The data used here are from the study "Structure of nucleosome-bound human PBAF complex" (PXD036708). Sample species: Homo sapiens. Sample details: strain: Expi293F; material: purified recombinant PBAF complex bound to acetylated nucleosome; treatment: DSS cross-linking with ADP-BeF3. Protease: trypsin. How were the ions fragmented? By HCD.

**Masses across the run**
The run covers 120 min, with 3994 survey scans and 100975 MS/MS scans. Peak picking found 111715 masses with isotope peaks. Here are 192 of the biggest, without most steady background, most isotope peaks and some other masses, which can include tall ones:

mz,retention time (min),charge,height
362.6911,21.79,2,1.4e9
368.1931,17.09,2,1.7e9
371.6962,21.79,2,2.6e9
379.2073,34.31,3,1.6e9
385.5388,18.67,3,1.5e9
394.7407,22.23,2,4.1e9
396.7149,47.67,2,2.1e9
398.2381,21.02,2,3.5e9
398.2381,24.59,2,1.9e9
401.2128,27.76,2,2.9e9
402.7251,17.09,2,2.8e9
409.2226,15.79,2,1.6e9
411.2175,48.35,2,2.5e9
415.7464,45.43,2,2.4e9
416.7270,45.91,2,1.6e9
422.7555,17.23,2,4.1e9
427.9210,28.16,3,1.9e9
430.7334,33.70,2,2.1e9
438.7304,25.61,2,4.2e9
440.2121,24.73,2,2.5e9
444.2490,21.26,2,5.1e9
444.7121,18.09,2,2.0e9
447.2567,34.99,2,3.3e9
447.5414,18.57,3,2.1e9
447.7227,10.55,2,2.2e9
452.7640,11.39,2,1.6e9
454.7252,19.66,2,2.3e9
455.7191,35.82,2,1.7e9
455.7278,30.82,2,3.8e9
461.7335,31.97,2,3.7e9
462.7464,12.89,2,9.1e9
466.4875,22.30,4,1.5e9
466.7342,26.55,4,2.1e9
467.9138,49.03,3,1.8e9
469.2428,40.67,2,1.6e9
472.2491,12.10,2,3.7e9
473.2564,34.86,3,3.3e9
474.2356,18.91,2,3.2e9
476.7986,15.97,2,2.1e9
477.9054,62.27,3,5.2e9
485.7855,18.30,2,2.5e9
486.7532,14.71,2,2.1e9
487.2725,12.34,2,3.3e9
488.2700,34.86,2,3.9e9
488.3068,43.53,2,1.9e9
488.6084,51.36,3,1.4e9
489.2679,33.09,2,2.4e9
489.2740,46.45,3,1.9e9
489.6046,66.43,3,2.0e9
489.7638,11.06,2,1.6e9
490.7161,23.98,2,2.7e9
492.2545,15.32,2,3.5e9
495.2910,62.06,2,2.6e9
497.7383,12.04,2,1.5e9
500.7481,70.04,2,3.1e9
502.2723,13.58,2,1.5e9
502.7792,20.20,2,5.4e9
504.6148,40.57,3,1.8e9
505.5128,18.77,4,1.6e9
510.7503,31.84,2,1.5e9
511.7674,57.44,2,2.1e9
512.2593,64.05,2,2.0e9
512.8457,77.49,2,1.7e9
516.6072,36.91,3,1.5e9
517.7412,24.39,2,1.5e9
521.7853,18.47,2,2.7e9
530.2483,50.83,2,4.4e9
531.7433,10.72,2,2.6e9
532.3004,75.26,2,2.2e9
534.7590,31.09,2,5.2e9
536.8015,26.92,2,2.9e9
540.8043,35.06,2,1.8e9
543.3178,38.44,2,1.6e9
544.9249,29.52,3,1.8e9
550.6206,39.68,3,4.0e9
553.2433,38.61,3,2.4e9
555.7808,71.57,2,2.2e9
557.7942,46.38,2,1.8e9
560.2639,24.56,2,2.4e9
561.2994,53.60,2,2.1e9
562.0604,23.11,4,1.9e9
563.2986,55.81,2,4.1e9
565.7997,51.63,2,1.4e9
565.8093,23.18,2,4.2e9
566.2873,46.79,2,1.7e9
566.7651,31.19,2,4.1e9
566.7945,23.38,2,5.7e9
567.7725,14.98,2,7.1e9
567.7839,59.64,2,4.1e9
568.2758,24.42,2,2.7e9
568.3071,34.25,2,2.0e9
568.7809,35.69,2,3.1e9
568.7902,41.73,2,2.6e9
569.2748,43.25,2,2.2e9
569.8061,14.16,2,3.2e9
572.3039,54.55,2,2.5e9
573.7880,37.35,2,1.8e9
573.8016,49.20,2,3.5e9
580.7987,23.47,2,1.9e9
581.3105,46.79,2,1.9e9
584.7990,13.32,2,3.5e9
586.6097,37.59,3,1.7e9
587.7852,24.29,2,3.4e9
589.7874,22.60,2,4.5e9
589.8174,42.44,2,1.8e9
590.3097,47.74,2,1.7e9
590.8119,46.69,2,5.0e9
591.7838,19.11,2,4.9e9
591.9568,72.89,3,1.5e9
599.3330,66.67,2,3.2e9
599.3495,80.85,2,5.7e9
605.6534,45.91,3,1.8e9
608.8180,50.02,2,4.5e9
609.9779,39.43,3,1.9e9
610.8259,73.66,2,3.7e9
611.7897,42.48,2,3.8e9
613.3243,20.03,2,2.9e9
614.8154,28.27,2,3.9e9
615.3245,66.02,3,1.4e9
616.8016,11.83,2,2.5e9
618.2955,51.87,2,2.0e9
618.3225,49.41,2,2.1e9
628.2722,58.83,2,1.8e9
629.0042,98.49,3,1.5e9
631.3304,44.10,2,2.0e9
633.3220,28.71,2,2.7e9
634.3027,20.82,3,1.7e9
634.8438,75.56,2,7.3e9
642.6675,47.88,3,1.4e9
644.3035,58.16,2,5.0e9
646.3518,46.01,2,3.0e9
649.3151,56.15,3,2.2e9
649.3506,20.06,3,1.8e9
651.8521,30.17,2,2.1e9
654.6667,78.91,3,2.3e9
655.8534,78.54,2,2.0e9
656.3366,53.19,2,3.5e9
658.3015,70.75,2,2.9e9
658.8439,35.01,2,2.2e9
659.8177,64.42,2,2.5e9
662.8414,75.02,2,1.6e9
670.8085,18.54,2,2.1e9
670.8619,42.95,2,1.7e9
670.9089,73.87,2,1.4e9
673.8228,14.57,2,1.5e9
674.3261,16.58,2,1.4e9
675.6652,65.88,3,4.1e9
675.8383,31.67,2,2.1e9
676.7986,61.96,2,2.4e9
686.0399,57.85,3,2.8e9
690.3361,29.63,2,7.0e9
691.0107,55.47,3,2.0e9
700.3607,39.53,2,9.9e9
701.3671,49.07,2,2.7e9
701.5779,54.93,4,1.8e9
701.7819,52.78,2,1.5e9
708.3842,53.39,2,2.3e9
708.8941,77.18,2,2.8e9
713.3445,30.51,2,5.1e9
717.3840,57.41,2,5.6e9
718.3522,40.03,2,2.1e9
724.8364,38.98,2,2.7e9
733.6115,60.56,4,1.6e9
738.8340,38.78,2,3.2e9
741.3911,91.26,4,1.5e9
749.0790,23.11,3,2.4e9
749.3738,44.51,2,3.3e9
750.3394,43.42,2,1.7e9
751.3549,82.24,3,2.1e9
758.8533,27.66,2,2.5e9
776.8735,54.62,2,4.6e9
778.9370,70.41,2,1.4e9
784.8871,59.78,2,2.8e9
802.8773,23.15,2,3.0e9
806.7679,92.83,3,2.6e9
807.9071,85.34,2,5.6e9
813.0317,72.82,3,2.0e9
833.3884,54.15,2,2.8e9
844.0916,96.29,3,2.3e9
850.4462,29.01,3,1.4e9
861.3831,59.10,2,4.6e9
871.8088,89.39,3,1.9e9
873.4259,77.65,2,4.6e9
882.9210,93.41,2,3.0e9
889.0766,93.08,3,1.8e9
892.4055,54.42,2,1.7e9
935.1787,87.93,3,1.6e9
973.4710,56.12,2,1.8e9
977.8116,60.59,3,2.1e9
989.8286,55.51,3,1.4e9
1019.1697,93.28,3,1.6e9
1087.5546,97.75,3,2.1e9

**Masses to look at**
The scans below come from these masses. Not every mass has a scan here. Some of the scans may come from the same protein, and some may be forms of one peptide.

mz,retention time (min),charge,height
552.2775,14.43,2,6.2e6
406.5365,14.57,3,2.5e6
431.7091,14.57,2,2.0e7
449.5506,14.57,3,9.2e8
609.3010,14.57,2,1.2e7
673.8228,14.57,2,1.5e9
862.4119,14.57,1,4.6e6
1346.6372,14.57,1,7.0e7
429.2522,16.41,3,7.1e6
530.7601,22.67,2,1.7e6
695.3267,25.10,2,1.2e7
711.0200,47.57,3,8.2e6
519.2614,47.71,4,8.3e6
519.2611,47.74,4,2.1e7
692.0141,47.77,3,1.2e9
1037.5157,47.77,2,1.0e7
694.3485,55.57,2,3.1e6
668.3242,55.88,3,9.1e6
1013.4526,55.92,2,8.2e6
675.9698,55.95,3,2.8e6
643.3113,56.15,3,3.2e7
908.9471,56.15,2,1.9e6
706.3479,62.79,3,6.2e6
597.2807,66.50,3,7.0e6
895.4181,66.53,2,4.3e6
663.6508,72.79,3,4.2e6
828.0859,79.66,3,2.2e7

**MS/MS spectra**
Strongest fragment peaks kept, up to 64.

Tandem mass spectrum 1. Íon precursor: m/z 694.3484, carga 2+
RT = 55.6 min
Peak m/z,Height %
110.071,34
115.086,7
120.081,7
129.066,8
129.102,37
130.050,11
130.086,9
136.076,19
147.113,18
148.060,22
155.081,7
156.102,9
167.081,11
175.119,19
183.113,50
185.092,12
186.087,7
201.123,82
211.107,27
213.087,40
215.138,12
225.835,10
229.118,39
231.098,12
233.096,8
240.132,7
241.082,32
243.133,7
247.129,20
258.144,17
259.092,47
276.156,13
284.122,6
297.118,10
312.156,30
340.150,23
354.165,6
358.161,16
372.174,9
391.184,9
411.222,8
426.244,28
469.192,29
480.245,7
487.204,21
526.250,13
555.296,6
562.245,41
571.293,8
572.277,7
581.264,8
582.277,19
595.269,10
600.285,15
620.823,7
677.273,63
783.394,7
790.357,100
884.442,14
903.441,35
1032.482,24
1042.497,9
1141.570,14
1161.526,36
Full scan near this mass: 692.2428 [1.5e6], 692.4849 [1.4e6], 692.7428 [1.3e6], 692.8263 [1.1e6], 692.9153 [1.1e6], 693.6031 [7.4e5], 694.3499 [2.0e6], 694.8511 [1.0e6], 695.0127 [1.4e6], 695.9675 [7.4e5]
Interpretation: unassigned

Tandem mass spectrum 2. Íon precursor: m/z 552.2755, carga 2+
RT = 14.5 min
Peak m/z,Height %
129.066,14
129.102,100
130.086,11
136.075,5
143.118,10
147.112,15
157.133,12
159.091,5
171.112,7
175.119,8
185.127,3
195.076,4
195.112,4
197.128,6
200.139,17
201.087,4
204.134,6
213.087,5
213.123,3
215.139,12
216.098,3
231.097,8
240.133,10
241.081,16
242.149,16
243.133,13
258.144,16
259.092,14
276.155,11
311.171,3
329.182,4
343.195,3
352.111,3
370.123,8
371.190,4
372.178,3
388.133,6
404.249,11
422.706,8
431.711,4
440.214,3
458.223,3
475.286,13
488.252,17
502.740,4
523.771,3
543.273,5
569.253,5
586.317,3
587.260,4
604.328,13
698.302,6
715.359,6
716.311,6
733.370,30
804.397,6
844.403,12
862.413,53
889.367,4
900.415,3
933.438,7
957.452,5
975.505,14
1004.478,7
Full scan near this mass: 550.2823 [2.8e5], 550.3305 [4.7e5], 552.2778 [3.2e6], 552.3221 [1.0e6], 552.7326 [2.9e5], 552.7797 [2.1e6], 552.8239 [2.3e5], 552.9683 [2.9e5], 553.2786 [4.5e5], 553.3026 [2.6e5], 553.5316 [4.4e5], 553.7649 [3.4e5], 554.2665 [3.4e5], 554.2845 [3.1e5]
Interpretation: GAIEEEAKEK
Reliability: 0.90
Fragment annotation: 129.066 [b2] | 129.102 [y1-H2O] | 130.086 [y1-NH3] | 147.112 [y1] | 157.133 [AI-CO internal] | 185.127 [AI internal] | 200.139 [AK internal] | 201.087 [EA internal] | 215.139 [IE-CO internal] | 231.097 [EE-CO internal] | 241.081 [EE-H2O internal] | 242.149 [b3] | 243.133 [IE internal] | 258.144 [y2-H2O] | 259.092 [EE internal] | 276.155 [y2] | 311.171 [EAK-H2O internal] | 329.182 [EAK internal] | 343.195 [a4] | 370.123 [EEE-H2O internal] | 371.190 [b4] | 372.178 [IEE internal] | 388.133 [EEE internal] | 404.249 [y3] | 422.706 [y7-H2O 2+] | 431.711 [y7 2+] | 458.223 [EEAK internal] | 475.286 [y4] | 488.252 [y8 2+] | 523.771 [y9 2+] | 543.273 [p-H2O 2+] | 586.317 [y5-H2O] | 604.328 [y5] | 715.359 [y6-H2O] | 733.370 [y6] | 844.403 [y7-H2O] | 862.413 [y7] | 957.452 [b9] | 975.505 [y8]

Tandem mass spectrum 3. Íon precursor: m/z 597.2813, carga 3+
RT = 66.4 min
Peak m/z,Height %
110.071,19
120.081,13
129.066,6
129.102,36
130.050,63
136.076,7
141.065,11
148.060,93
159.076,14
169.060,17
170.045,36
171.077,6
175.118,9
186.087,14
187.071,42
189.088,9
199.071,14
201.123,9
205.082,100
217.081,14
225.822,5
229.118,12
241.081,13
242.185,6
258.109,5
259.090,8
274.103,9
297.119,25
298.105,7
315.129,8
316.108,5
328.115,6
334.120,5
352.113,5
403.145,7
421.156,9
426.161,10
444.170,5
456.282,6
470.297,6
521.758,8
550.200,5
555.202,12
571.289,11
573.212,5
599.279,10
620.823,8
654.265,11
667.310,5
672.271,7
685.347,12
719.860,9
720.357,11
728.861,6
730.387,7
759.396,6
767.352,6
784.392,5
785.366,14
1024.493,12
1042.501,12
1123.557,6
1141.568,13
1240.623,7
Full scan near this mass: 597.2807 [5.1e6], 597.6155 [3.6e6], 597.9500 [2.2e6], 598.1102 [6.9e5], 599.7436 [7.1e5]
Interpretation: EGQEEVLKEVVESEGE
Reliability: 0.99
Fragment annotation: 130.050 [y1-H2O] | 148.060 [y1] | 159.076 [a2] | 169.060 [b2-H2O] | 186.087 [GQ internal] | 187.071 [b2] | 189.088 [ES-CO internal] | 199.071 [ES-H2O internal] | 201.123 [EV-CO internal] | 205.082 [y2] | 217.081 [ES internal] | 229.118 [EV internal] | 241.081 [EE-H2O internal] | 242.185 [LK internal] | 258.109 [QE internal] | 259.090 [EE internal] | 274.103 [SEG internal] | 297.119 [b3-H2O] | 298.105 [b3-NH3] | 315.129 [b3] | 334.120 [y3] | 403.145 [y4-H2O] | 421.156 [y4] | 426.161 [b4-H2O] | 444.170 [b4] | 456.282 [KEVV internal] | 470.297 [EVLK internal] | 521.758 [b9 2+] | 550.200 [y5] | 555.202 [b5-H2O] | 571.289 [b10 2+] | 573.212 [b5] | 620.823 [b11 2+] | 654.265 [b6-H2O] | 685.347 [b12 2+] | 719.860 [b13-H2O 2+] | 720.357 [b13-H2O 2+ 13C] | 728.861 [b13 2+] | 767.352 [b7-H2O] | 785.366 [b7] | 1024.493 [b9-H2O] | 1042.501 [b9] | 1123.557 [b10-H2O] | 1141.568 [b10]

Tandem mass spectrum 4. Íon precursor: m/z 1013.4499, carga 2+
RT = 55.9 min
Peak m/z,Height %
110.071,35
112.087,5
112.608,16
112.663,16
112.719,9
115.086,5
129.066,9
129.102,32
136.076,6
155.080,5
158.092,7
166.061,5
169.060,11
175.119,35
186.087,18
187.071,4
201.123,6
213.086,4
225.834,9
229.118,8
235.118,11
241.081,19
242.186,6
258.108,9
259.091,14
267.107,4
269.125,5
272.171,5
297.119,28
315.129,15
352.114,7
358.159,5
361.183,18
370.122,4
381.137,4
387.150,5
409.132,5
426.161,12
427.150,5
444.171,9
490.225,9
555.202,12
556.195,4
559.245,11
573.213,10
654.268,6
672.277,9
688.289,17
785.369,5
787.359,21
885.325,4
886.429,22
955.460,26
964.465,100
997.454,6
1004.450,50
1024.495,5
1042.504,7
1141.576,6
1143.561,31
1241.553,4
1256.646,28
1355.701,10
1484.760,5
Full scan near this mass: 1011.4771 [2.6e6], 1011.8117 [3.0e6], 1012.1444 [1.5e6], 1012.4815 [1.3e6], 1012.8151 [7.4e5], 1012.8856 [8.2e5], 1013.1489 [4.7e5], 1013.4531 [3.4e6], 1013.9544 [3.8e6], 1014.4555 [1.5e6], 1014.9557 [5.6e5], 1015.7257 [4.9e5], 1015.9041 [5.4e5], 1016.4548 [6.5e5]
Relative to scan 3, the neutral mass is about 236.06 Da heavier. Shared peaks include that scan's b2, b3, b4, b5, b7, b9 and b10.
Interpretation: EGQEEVLKEVVES[Phospho]EGER
Reliability: 0.98
Fragment annotation: 112.087 [imm. R-NH3] | 158.092 [y1-NH3] | 169.060 [b2-H2O] | 175.119 [y1] | 186.087 [GQ internal] | 187.071 [b2] | 201.123 [EV-CO internal] | 229.118 [EV internal] | 241.081 [EE-H2O internal] | 242.186 [LK internal] | 258.108 [QE internal] | 259.091 [EE internal] | 297.119 [b3-H2O] | 315.129 [b3] | 358.159 [EEV internal] | 361.183 [y3] | 387.150 [QEE internal] | 426.161 [b4-H2O] | 427.150 [b4-NH3] | 444.171 [b4] | 490.225 [y4] | 555.202 [b5-H2O] | 559.245 [y5-H3PO4] | 573.213 [b5] | 654.268 [b6-H2O] | 672.277 [b6] | 688.289 [y6-H3PO4] | 785.369 [b7] | 787.359 [y7-H3PO4] | 885.325 [y7] | 886.429 [y8-H3PO4] | 964.465 [p-H3PO4 2+] | 1004.450 [p-H2O 2+] | 1024.495 [b9-H2O] | 1042.504 [b9] | 1141.576 [b10] | 1143.561 [y10-H3PO4] | 1256.646 [y11-H3PO4] | 1355.701 [y12-H3PO4] | 1484.760 [y13-H3PO4]

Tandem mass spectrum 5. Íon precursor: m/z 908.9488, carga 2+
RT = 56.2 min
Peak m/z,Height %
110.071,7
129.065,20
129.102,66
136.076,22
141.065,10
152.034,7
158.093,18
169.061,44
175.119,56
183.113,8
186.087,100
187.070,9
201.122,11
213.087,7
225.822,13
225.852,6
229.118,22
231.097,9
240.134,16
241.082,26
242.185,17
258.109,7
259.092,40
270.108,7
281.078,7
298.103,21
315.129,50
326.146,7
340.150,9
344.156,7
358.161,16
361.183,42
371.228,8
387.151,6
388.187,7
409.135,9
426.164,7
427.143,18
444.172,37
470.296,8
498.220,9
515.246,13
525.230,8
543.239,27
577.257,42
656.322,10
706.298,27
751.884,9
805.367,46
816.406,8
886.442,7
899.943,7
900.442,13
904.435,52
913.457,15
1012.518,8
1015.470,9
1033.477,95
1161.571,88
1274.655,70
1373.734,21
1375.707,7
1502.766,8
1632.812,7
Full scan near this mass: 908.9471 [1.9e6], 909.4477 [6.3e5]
Interpretation: GQEEVLKEVVESEGER
Reliability: 0.99
Fragment annotation: 158.093 [a2] | 169.061 [b2-NH3] | 175.119 [y1] | 186.087 [b2] | 187.070 [EG internal] | 201.122 [EV-CO internal] | 229.118 [EV internal] | 231.097 [EE-CO internal] | 241.082 [EE-H2O internal] | 242.185 [LK internal] | 258.109 [QE internal] | 259.092 [EE internal] | 298.103 [b3-NH3] | 315.129 [b3] | 340.150 [EEV-H2O internal] | 344.156 [y3-NH3] | 358.161 [EEV internal] | 361.183 [y3] | 371.228 [LKE internal] | 387.151 [QEE internal] | 426.164 [b4-H2O] | 427.143 [b4-NH3] | 444.172 [b4] | 470.296 [EVLK internal] | 515.246 [a5] | 525.230 [b5-H2O] | 543.239 [b5] | 577.257 [y5] | 656.322 [b6] | 706.298 [y6] | 751.884 [y13 2+] | 805.367 [y7] | 816.406 [y14 2+] | 899.943 [p-H2O 2+] | 900.442 [p-NH3 2+] | 904.435 [y8] | 913.457 [b8] | 1015.470 [y9-H2O] | 1033.477 [y9] | 1161.571 [y10] | 1274.655 [y11] | 1373.734 [y12] | 1502.766 [y13]

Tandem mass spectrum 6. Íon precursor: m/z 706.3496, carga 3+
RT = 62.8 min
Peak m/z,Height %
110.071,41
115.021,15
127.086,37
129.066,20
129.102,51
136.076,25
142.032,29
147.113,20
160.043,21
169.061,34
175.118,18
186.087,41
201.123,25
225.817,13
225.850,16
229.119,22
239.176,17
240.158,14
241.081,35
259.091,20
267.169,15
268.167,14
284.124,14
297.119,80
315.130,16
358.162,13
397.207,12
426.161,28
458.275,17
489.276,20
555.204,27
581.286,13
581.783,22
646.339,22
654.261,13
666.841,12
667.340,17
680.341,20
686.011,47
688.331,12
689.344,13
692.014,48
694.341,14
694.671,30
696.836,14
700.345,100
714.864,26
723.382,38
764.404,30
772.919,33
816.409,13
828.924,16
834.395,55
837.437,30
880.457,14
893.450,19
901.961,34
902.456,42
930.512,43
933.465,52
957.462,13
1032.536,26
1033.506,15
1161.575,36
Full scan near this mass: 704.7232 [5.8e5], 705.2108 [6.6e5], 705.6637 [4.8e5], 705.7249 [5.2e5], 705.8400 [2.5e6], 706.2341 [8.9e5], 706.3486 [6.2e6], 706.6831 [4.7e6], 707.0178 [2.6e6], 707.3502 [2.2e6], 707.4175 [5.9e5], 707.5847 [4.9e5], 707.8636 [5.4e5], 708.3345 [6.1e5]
Interpretation: EGQEEVLK[Carbamyl]EVVESEGERK
Reliability: 0.90
Fragment annotation: 129.102 [y1-H2O] | 147.113 [y1] | 169.061 [b2-H2O] | 186.087 [GQ internal] | 201.123 [EV-CO internal] | 229.119 [EV internal] | 241.081 [EE-H2O internal] | 259.091 [EE internal] | 297.119 [b3-H2O] | 315.130 [b3] | 358.162 [EEV internal] | 426.161 [b4-H2O] | 489.276 [y4] | 555.204 [b5-H2O] | 581.286 [y10 2+] | 666.841 [y11 2+] | 667.340 [y11 2+ 13C] | 688.331 [y6-NH3] | 700.345 [p-H2O 3+] | 714.864 [y12-NH3 2+] | 723.382 [y12 2+] | 764.404 [y13-NH3 2+] | 772.919 [y13 2+] | 828.924 [y14-NH3 2+] | 834.395 [y7] | 837.437 [y14 2+] | 893.450 [y15-NH3 2+] | 901.961 [y15 2+] | 902.456 [y15 2+ 13C] | 933.465 [y8] | 1032.536 [y9] | 1161.575 [y10]

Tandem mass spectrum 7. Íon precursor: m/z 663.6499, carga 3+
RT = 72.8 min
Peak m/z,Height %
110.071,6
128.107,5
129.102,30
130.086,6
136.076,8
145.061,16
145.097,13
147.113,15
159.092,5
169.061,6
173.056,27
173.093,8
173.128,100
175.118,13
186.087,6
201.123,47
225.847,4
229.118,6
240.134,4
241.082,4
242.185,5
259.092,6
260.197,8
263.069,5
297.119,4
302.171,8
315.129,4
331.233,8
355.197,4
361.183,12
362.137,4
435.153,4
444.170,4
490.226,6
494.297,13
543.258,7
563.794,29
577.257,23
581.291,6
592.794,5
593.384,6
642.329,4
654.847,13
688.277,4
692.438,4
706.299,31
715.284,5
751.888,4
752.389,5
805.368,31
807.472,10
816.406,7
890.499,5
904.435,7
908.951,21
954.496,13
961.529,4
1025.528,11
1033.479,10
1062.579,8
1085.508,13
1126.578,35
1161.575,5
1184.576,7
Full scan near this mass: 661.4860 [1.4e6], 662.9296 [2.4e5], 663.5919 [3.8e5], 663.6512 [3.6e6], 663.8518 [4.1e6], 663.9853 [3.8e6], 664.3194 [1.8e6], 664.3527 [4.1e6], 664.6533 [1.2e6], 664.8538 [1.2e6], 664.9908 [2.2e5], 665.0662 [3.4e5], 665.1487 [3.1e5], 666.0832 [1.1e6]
Compared with scan 6, this peptide measures about 128.10 Da lighter. Moved by the same mass: scan 6's y4 to 361.183 (y3 here), y7 to 706.299 (y6 here), y8 to 805.368 (y7 here), y9 to 904.435 (y8 here), y10 to 1033.479 (y9 here).
Interpretation: [Carbamyl]-EGQEEVLKEVVESEGER
Reliability: 0.80
Fragment annotation: 145.061 [a1] | 173.056 [b1] | 175.118 [y1] | 297.119 [GQE-H2O internal] | 315.129 [GQE internal] | 361.183 [y3] | 444.170 [GQEE internal] | 490.226 [y4] | 543.258 [b9 2+] | 577.257 [y5] | 581.291 [y10 2+] | 592.794 [b10 2+] | 642.329 [b11 2+] | 706.299 [y6] | 715.284 [b6] | 751.888 [y13 2+] | 752.389 [y13 2+ 13C] | 805.368 [y7] | 816.406 [y14 2+] | 904.435 [y8] | 908.951 [y16 2+] | 1033.479 [y9] | 1085.508 [b9] | 1161.575 [y10] | 1184.576 [b10]

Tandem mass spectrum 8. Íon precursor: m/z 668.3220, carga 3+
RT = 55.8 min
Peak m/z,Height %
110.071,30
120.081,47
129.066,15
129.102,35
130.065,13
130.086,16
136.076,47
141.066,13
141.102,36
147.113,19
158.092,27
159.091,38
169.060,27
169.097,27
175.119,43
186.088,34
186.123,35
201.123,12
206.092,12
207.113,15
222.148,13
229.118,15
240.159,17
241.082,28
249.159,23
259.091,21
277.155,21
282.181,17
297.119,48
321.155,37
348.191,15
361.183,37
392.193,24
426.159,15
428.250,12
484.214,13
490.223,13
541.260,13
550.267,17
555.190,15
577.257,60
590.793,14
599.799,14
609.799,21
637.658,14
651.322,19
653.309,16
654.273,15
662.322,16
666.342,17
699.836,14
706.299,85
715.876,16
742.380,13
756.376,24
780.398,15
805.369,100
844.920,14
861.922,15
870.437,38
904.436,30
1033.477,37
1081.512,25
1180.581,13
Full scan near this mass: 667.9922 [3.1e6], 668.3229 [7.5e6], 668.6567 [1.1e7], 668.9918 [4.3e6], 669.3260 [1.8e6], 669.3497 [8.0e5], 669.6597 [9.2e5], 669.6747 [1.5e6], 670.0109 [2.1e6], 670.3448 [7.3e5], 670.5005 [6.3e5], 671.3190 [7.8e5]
Relative to scan 4, this peptide measures about 22.94 Da lighter. Recurring here: that scan's y1, y3 and y4.
Interpretation: EGQEEVLK[Carbamidomethyl]EVVESEGER
Reliability: 0.90
Fragment annotation: 158.092 [y1-NH3] | 169.060 [b2-H2O] | 175.119 [y1] | 186.088 [GQ internal] | 201.123 [EV-CO internal] | 229.118 [EV internal] | 241.082 [EE-H2O internal] | 259.091 [EE internal] | 297.119 [b3-H2O] | 361.183 [y3] | 426.159 [b4-H2O] | 428.250 [LK[Carbamidomethyl]E internal] | 490.223 [y4] | 541.260 [b9-H2O 2+] | 550.267 [b9 2+] | 577.257 [y5] | 590.793 [b10-H2O 2+] | 599.799 [b10 2+] | 609.799 [y10 2+] | 654.273 [b6-H2O] | 662.322 [p-H2O 3+] | 666.342 [y11 2+] | 706.299 [y6] | 715.876 [y12 2+] | 780.398 [y13 2+] | 805.369 [y7] | 844.920 [y14 2+] | 904.436 [y8] | 1033.477 [y9] | 1081.512 [b9-H2O] | 1180.581 [b10-H2O]

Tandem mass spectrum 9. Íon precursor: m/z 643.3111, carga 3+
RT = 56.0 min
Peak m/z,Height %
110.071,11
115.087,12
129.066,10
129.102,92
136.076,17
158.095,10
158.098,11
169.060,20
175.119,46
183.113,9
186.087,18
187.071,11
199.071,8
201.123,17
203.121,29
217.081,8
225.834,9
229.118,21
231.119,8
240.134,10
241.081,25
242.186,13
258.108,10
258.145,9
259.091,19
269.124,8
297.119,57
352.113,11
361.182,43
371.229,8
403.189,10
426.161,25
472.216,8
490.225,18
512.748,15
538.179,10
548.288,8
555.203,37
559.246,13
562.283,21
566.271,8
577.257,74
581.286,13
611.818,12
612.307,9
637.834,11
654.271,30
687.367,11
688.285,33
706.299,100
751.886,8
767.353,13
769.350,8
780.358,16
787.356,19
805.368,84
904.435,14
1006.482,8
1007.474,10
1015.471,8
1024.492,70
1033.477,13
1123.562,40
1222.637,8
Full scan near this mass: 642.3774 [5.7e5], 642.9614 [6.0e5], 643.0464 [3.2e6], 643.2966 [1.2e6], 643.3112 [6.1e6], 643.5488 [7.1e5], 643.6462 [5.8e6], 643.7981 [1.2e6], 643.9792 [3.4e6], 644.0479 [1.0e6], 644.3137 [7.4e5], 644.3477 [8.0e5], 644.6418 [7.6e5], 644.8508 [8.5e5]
Against scan 8, this peptide measures about 75.03 Da lighter. Recurring here: scan 8's y1, y3, y4, y5, y6, y7, y8 and y9. Moved by the same mass, divided by the ion's charge: scan 8's b9 2+ to 512.748, b10 2+ to 562.283.
Interpretation: [Glu->pyro-Glu]-EGQEEVLKEVVESEGER
Reliability: 0.75
Fragment annotation: 158.095 [y1-NH3] | 169.060 [b2] | 175.119 [y1] | 186.087 [GQ internal] | 187.071 [EG internal] | 199.071 [ES-H2O internal] | 201.123 [EV-CO internal] | 217.081 [ES internal] | 229.118 [EV internal] | 240.134 [KE-H2O internal] | 241.081 [EE-H2O internal] | 242.186 [LK internal] | 258.108 [QE internal] | 258.145 [KE internal] | 259.091 [EE internal] | 269.124 [a3] | 297.119 [b3] | 361.182 [y3] | 371.229 [LKE internal] | 403.189 [y7 2+] | 426.161 [b4] | 472.216 [y4-H2O] | 490.225 [y4] | 512.748 [b9 2+] | 538.179 [b5-NH3] | 555.203 [b5] | 559.246 [y5-H2O] | 562.283 [b10 2+] | 577.257 [y5] | 581.286 [y10 2+] | 611.818 [b11 2+] | 637.834 [y11 2+] | 654.271 [b6] | 687.367 [y12 2+] | 688.285 [y6-H2O] | 706.299 [y6] | 751.886 [y13 2+] | 767.353 [b7] | 787.356 [y7-H2O] | 805.368 [y7] | 904.435 [y8] | 1006.482 [b9-H2O] | 1007.474 [b9-NH3] | 1015.471 [y9-H2O] | 1024.492 [b9] | 1033.477 [y9] | 1123.562 [b10] | 1222.637 [b11]

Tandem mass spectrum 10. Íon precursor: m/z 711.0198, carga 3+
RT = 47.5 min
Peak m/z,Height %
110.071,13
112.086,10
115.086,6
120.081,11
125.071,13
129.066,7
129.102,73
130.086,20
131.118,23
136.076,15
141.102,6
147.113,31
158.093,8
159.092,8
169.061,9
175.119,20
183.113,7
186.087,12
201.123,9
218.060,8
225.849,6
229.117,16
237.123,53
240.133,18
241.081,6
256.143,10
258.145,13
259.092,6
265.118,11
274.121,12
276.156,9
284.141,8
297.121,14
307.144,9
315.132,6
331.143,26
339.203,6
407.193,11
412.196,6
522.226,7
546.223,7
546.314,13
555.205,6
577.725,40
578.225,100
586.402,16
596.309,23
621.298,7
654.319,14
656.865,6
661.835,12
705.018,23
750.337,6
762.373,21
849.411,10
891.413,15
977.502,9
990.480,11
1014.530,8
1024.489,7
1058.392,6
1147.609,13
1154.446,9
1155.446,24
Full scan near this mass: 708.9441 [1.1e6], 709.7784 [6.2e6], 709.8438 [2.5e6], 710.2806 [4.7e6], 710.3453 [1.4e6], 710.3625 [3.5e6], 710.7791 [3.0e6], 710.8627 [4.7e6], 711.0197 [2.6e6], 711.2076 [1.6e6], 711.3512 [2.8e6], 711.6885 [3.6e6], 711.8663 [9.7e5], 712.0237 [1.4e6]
Interpretation: EGQEEVLKEVVESE[Carbamidomethyl]GERK
Reliability: 0.20
Competing matches: EGQEEVLKEVVESEGE[Carbamidomethyl]RK (0.20)
Same sequence; the site is what is uncertain.
Fragment annotation (first sequence): 112.086 [imm. R-NH3] | 129.102 [y1-H2O] | 130.086 [y1-NH3] | 147.113 [y1] | 169.061 [b2-H2O] | 297.121 [b3-H2O] | 315.132 [b3] | 555.205 [b5-H2O] | 705.018 [p-H2O 3+] | 762.373 [y6] | 891.413 [y7] | 990.480 [y8] | 1024.489 [b9-H2O]

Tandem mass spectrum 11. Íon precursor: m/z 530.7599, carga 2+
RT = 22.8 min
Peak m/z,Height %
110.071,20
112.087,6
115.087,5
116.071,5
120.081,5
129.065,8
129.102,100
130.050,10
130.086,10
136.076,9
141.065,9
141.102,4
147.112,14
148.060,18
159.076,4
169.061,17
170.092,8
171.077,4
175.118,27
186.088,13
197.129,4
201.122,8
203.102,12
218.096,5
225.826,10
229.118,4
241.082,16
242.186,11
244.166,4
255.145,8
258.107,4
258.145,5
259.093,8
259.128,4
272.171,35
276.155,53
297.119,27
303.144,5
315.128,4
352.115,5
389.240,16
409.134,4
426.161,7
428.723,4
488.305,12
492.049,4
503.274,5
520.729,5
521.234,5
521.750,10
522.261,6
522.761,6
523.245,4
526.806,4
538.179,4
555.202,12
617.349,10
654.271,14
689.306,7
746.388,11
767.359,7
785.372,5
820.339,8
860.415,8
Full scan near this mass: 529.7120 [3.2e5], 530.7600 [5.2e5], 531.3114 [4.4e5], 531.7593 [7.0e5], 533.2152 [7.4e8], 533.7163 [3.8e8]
Relative to scan 3, the neutral mass is about 729.32 Da lighter. The peaks in common include that scan's b3, b7 and y1.
Interpretation: EGQEEVLKE
Reliability: 0.99
Fragment annotation: 130.050 [y1-H2O] | 148.060 [y1] | 159.076 [a2] | 169.061 [b2-H2O] | 258.145 [y2-H2O] | 259.128 [y2-NH3] | 276.155 [y2] | 297.119 [b3-H2O] | 315.128 [b3] | 389.240 [y3] | 426.161 [b4-H2O] | 428.723 [y7-H2O 2+] | 488.305 [y4] | 521.750 [p-H2O 2+] | 555.202 [b5-H2O] | 617.349 [y5] | 654.271 [b6-H2O] | 746.388 [y6] | 767.359 [b7-H2O] | 785.372 [b7]

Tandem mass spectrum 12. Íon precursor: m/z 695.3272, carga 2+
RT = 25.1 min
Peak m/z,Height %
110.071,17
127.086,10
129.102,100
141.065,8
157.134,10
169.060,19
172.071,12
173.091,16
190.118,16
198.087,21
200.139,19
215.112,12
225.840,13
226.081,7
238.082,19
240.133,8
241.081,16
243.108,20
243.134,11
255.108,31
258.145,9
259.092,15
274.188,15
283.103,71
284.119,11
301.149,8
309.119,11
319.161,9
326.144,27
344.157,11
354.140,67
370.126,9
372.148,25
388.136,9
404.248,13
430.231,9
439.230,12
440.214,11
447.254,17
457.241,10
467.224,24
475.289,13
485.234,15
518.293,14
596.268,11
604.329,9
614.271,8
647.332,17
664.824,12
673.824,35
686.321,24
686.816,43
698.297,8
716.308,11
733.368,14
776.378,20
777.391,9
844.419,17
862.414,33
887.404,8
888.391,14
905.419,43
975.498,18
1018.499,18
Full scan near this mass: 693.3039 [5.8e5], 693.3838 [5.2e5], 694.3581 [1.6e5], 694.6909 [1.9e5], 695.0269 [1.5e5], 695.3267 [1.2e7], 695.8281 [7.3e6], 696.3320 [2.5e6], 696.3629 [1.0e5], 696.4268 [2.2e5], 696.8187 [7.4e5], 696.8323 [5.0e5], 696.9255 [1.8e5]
Interpretation: unidentified

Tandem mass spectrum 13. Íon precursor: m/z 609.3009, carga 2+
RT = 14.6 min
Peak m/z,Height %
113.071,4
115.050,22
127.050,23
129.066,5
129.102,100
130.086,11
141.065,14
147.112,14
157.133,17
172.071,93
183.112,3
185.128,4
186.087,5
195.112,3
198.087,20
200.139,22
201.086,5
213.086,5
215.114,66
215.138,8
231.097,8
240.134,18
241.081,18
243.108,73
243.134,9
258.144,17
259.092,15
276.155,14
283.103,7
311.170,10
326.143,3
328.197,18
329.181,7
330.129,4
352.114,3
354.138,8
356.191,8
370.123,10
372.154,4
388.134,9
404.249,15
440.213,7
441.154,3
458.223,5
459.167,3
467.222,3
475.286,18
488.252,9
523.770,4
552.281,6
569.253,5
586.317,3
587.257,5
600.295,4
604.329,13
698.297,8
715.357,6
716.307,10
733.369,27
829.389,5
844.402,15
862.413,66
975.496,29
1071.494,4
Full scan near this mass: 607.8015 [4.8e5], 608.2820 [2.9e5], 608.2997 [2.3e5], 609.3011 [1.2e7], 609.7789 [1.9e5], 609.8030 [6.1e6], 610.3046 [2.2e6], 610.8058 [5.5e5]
Relative to scan 2, this peptide measures about 114.05 Da heavier. Shared peaks include that scan's y3, y4, y5, y6, y7, y8, y8 2+ and y9 2+. Shifted by that mass: that scan's b3 to 356.191 (b5 here), b9 to 1071.494 (b11 here).
Interpretation: GGGAIEEEAKEK
Reliability: 0.99
Fragment annotation: 115.050 [b2] | 129.066 [GA internal] | 129.102 [y1-H2O] | 130.086 [y1-NH3] | 147.112 [y1] | 157.133 [AI-CO internal] | 172.071 [b3] | 185.128 [AI internal] | 186.087 [GGA internal] | 200.139 [AK internal] | 201.086 [EA internal] | 215.114 [a4] | 215.138 [IE-CO internal] | 231.097 [EE-CO internal] | 241.081 [EE-H2O internal] | 243.108 [b4] | 243.134 [IE internal] | 258.144 [y2-H2O] | 259.092 [EE internal] | 276.155 [y2] | 311.170 [EAK-H2O internal] | 328.197 [a5] | 329.181 [EAK internal] | 330.129 [EEA internal] | 356.191 [b5] | 370.123 [EEE-H2O internal] | 388.134 [EEE internal] | 404.249 [y3] | 458.223 [EEAK internal] | 467.222 [b6-H2O] | 475.286 [y4] | 488.252 [y8 2+] | 523.770 [y9 2+] | 552.281 [y10 2+] | 586.317 [y5-H2O] | 600.295 [p-H2O 2+] | 604.329 [y5] | 715.357 [y6-H2O] | 733.369 [y6] | 844.402 [y7-H2O] | 862.413 [y7] | 975.496 [y8] | 1071.494 [b11]

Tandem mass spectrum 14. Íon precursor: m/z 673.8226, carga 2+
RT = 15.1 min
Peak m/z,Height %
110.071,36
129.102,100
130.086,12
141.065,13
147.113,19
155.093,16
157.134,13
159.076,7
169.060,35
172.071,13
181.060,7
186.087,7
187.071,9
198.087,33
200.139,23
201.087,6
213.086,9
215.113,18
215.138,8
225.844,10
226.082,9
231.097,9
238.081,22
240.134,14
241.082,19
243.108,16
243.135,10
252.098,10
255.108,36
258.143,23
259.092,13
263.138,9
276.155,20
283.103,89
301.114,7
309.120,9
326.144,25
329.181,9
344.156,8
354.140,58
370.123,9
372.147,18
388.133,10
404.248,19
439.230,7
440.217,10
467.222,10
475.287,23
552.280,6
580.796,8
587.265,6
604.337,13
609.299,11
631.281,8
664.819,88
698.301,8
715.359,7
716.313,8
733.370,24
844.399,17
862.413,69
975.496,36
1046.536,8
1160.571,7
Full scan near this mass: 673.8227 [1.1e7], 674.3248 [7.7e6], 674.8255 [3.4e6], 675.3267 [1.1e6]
Compared with scan 13, the neutral mass is about 129.04 Da heavier. The two peak together, so the shorter may have broken off the longer in the ion source. The peaks in common include that scan's y2, y3, y4, y5, y6, y7, y8 and y10 2+. Shifted by that mass: that scan's b3 to 301.114 (b4 here), b4 to 372.147 (b5 here).
Interpretation: EGGGAIEEEAKEK
Reliability: 0.99
Fragment annotation: 129.102 [y1-H2O] | 130.086 [y1-NH3] | 147.113 [y1] | 159.076 [a2] | 169.060 [b2-H2O] | 172.071 [GGG internal] | 186.087 [GGA internal] | 187.071 [b2] | 200.139 [AK internal] | 201.087 [EA internal] | 215.138 [IE-CO internal] | 226.082 [b3-H2O] | 231.097 [EE-CO internal] | 241.082 [EE-H2O internal] | 243.108 [GGGA internal] | 243.135 [IE internal] | 258.143 [y2-H2O] | 259.092 [EE internal] | 276.155 [y2] | 283.103 [b4-H2O] | 301.114 [b4] | 329.181 [EAK internal] | 344.156 [a5] | 354.140 [b5-H2O] | 370.123 [EEE-H2O internal] | 372.147 [b5] | 388.133 [EEE internal] | 404.248 [y3] | 467.222 [b6-H2O] | 475.287 [y4] | 552.280 [y10 2+] | 580.796 [y11 2+] | 604.337 [y5] | 609.299 [y12 2+] | 664.819 [p-H2O 2+] | 715.359 [y6-H2O] | 733.370 [y6] | 844.399 [y7-H2O] | 862.413 [y7] | 975.496 [y8] | 1046.536 [y9] | 1160.571 [y11]

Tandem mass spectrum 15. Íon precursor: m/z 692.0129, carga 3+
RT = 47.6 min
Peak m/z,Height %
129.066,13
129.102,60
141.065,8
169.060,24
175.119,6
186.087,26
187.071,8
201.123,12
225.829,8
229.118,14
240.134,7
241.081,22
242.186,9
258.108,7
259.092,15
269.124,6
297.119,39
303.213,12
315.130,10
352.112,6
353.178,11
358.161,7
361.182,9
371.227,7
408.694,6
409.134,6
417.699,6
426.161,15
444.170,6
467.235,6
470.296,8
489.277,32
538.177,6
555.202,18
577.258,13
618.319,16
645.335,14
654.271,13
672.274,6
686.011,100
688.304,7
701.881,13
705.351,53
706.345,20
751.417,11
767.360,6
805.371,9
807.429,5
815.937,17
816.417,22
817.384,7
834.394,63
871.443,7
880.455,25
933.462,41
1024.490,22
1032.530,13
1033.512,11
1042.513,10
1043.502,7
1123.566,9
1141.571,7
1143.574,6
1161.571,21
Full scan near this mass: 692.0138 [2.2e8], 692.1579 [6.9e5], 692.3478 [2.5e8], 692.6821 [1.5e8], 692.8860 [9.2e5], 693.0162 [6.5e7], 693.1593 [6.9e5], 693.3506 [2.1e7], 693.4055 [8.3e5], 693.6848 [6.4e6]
Compared with scan 6, this peptide measures about 43.01 Da lighter. Shared peaks include that scan's b3, y4, y7, y8, y9 and y10. Moved by the same mass, divided by the ion's charge: that scan's y11 2+ to 645.335, y12 2+ to 701.881, y13 2+ to 751.417, y14 2+ to 815.937, y15 2+ to 880.455.
Interpretation: EGQEEVLKEVVESEGERK
Reliability: 0.99
Fragment annotation: 129.102 [y1-H2O] | 169.060 [b2-H2O] | 186.087 [GQ internal] | 187.071 [b2] | 201.123 [EV-CO internal] | 229.118 [EV internal] | 241.081 [EE-H2O internal] | 242.186 [LK internal] | 258.108 [QE internal] | 259.092 [EE internal] | 297.119 [b3-H2O] | 303.213 [y2] | 315.130 [b3] | 353.178 [y6 2+] | 358.161 [EEV internal] | 371.227 [LKE internal] | 408.694 [y7-H2O 2+] | 417.699 [y7 2+] | 426.161 [b4-H2O] | 444.170 [b4] | 467.235 [y8 2+] | 470.296 [EVLK internal] | 489.277 [y4] | 555.202 [b5-H2O] | 618.319 [y5] | 645.335 [y11 2+] | 654.271 [b6-H2O] | 686.011 [p-H2O 3+] | 701.881 [y12 2+] | 705.351 [y6] | 751.417 [y13 2+] | 767.360 [b7-H2O] | 807.429 [y14-NH3 2+] | 815.937 [y14 2+] | 834.394 [y7] | 871.443 [y15-H2O 2+] | 880.455 [y15 2+] | 933.462 [y8] | 1024.490 [b9-H2O] | 1032.530 [y9] | 1042.513 [b9] | 1123.566 [b10-H2O] | 1141.571 [b10] | 1161.571 [y10]

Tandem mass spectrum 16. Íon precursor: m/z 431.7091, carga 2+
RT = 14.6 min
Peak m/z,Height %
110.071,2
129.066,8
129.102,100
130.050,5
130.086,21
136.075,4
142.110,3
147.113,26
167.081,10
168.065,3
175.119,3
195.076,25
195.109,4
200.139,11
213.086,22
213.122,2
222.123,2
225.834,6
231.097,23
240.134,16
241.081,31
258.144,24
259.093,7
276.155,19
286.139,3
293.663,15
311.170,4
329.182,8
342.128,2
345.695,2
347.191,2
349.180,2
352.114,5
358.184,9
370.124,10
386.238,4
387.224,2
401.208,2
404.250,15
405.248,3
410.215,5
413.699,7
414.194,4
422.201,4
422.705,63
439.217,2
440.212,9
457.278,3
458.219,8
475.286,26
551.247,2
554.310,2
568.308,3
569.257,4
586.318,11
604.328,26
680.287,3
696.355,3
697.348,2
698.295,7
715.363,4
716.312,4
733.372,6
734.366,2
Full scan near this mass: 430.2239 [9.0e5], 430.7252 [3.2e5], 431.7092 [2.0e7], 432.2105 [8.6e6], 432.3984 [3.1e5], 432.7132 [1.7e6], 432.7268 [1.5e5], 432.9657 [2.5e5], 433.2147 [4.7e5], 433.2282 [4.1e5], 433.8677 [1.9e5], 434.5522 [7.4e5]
Compared with scan 2, this peptide measures about 241.13 Da lighter. Shared peaks include that scan's y1, y2, y3, y4, y5 and y6. Shifted by that mass: that scan's b9 to 716.312 (b6 here).
Interpretation: EEEAKEK
Reliability: 0.99
Fragment annotation: 129.102 [y1-H2O] | 130.086 [y1-NH3] | 147.113 [y1] | 200.139 [AK internal] | 231.097 [a2] | 241.081 [b2-H2O] | 258.144 [y2-H2O] | 259.093 [b2] | 276.155 [y2] | 293.663 [y5-H2O 2+] | 311.170 [EAK-H2O internal] | 329.182 [EAK internal] | 358.184 [y6-H2O 2+] | 370.124 [b3-H2O] | 386.238 [y3-H2O] | 387.224 [y3-NH3] | 404.250 [y3] | 422.705 [p-H2O 2+] | 457.278 [y4-H2O] | 475.286 [y4] | 569.257 [b5-H2O] | 586.318 [y5-H2O] | 604.328 [y5] | 698.295 [b6-H2O] | 715.363 [y6-H2O] | 716.312 [b6] | 733.372 [y6]

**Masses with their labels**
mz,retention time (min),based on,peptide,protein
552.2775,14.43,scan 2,GAIEEEAKEK,SMARCC2
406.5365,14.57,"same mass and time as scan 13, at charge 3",GGGAIEEEAKEK,SMARCC2
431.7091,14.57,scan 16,EEEAKEK,SMARCC2
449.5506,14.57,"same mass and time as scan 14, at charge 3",EGGGAIEEEAKEK,SMARCC2
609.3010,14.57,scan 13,GGGAIEEEAKEK,SMARCC2
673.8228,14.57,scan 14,EGGGAIEEEAKEK,SMARCC2
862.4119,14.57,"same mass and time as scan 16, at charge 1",EEEAKEK,SMARCC2
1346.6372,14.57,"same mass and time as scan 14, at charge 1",EGGGAIEEEAKEK,SMARCC2
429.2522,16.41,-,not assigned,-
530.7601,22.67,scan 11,EGQEEVLKE,SMARCC2
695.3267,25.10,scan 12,not assigned,-
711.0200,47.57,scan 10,EGQEEVLKEVVESE[Carbamidomethyl]GERK (only a guess),"SMARCC2, if the peptide is right"
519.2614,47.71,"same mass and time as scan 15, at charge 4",EGQEEVLKEVVESEGERK,SMARCC2
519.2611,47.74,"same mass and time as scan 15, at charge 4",EGQEEVLKEVVESEGERK,SMARCC2
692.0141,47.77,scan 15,EGQEEVLKEVVESEGERK,SMARCC2
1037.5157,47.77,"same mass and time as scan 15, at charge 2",EGQEEVLKEVVESEGERK,SMARCC2
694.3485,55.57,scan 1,not assigned,-
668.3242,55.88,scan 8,EGQEEVLK[Carbamidomethyl]EVVESEGER,SMARCC2
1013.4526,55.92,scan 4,EGQEEVLKEVVES[Phospho]EGER,SMARCC2
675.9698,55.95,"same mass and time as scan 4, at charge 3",EGQEEVLKEVVES[Phospho]EGER,SMARCC2
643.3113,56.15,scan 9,[Glu->pyro-Glu]-EGQEEVLKEVVESEGER (uncertain),"SMARCC2, if the peptide is right"
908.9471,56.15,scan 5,GQEEVLKEVVESEGER,SMARCC2
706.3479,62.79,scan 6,EGQEEVLK[Carbamyl]EVVESEGERK,SMARCC2
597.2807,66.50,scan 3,EGQEEVLKEVVESEGE,SMARCC2
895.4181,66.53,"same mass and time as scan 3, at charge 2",EGQEEVLKEVVESEGE,SMARCC2
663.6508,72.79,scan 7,[Carbamyl]-EGQEEVLKEVVESEGER (uncertain),"SMARCC2, if the peptide is right"
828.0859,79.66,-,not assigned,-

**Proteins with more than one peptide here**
- Scans 2, 3, 4, 5, 6, 8, 11, 13, 14, 15 and 16: 9 peptides of SWI/SNF complex subunit SMARCC2 (SMARCC2, Q8TAQ2). These scans cover residues 777-789 and 829-846 of its 1214 residues. Scans 7, 9 and 10 may belong here too.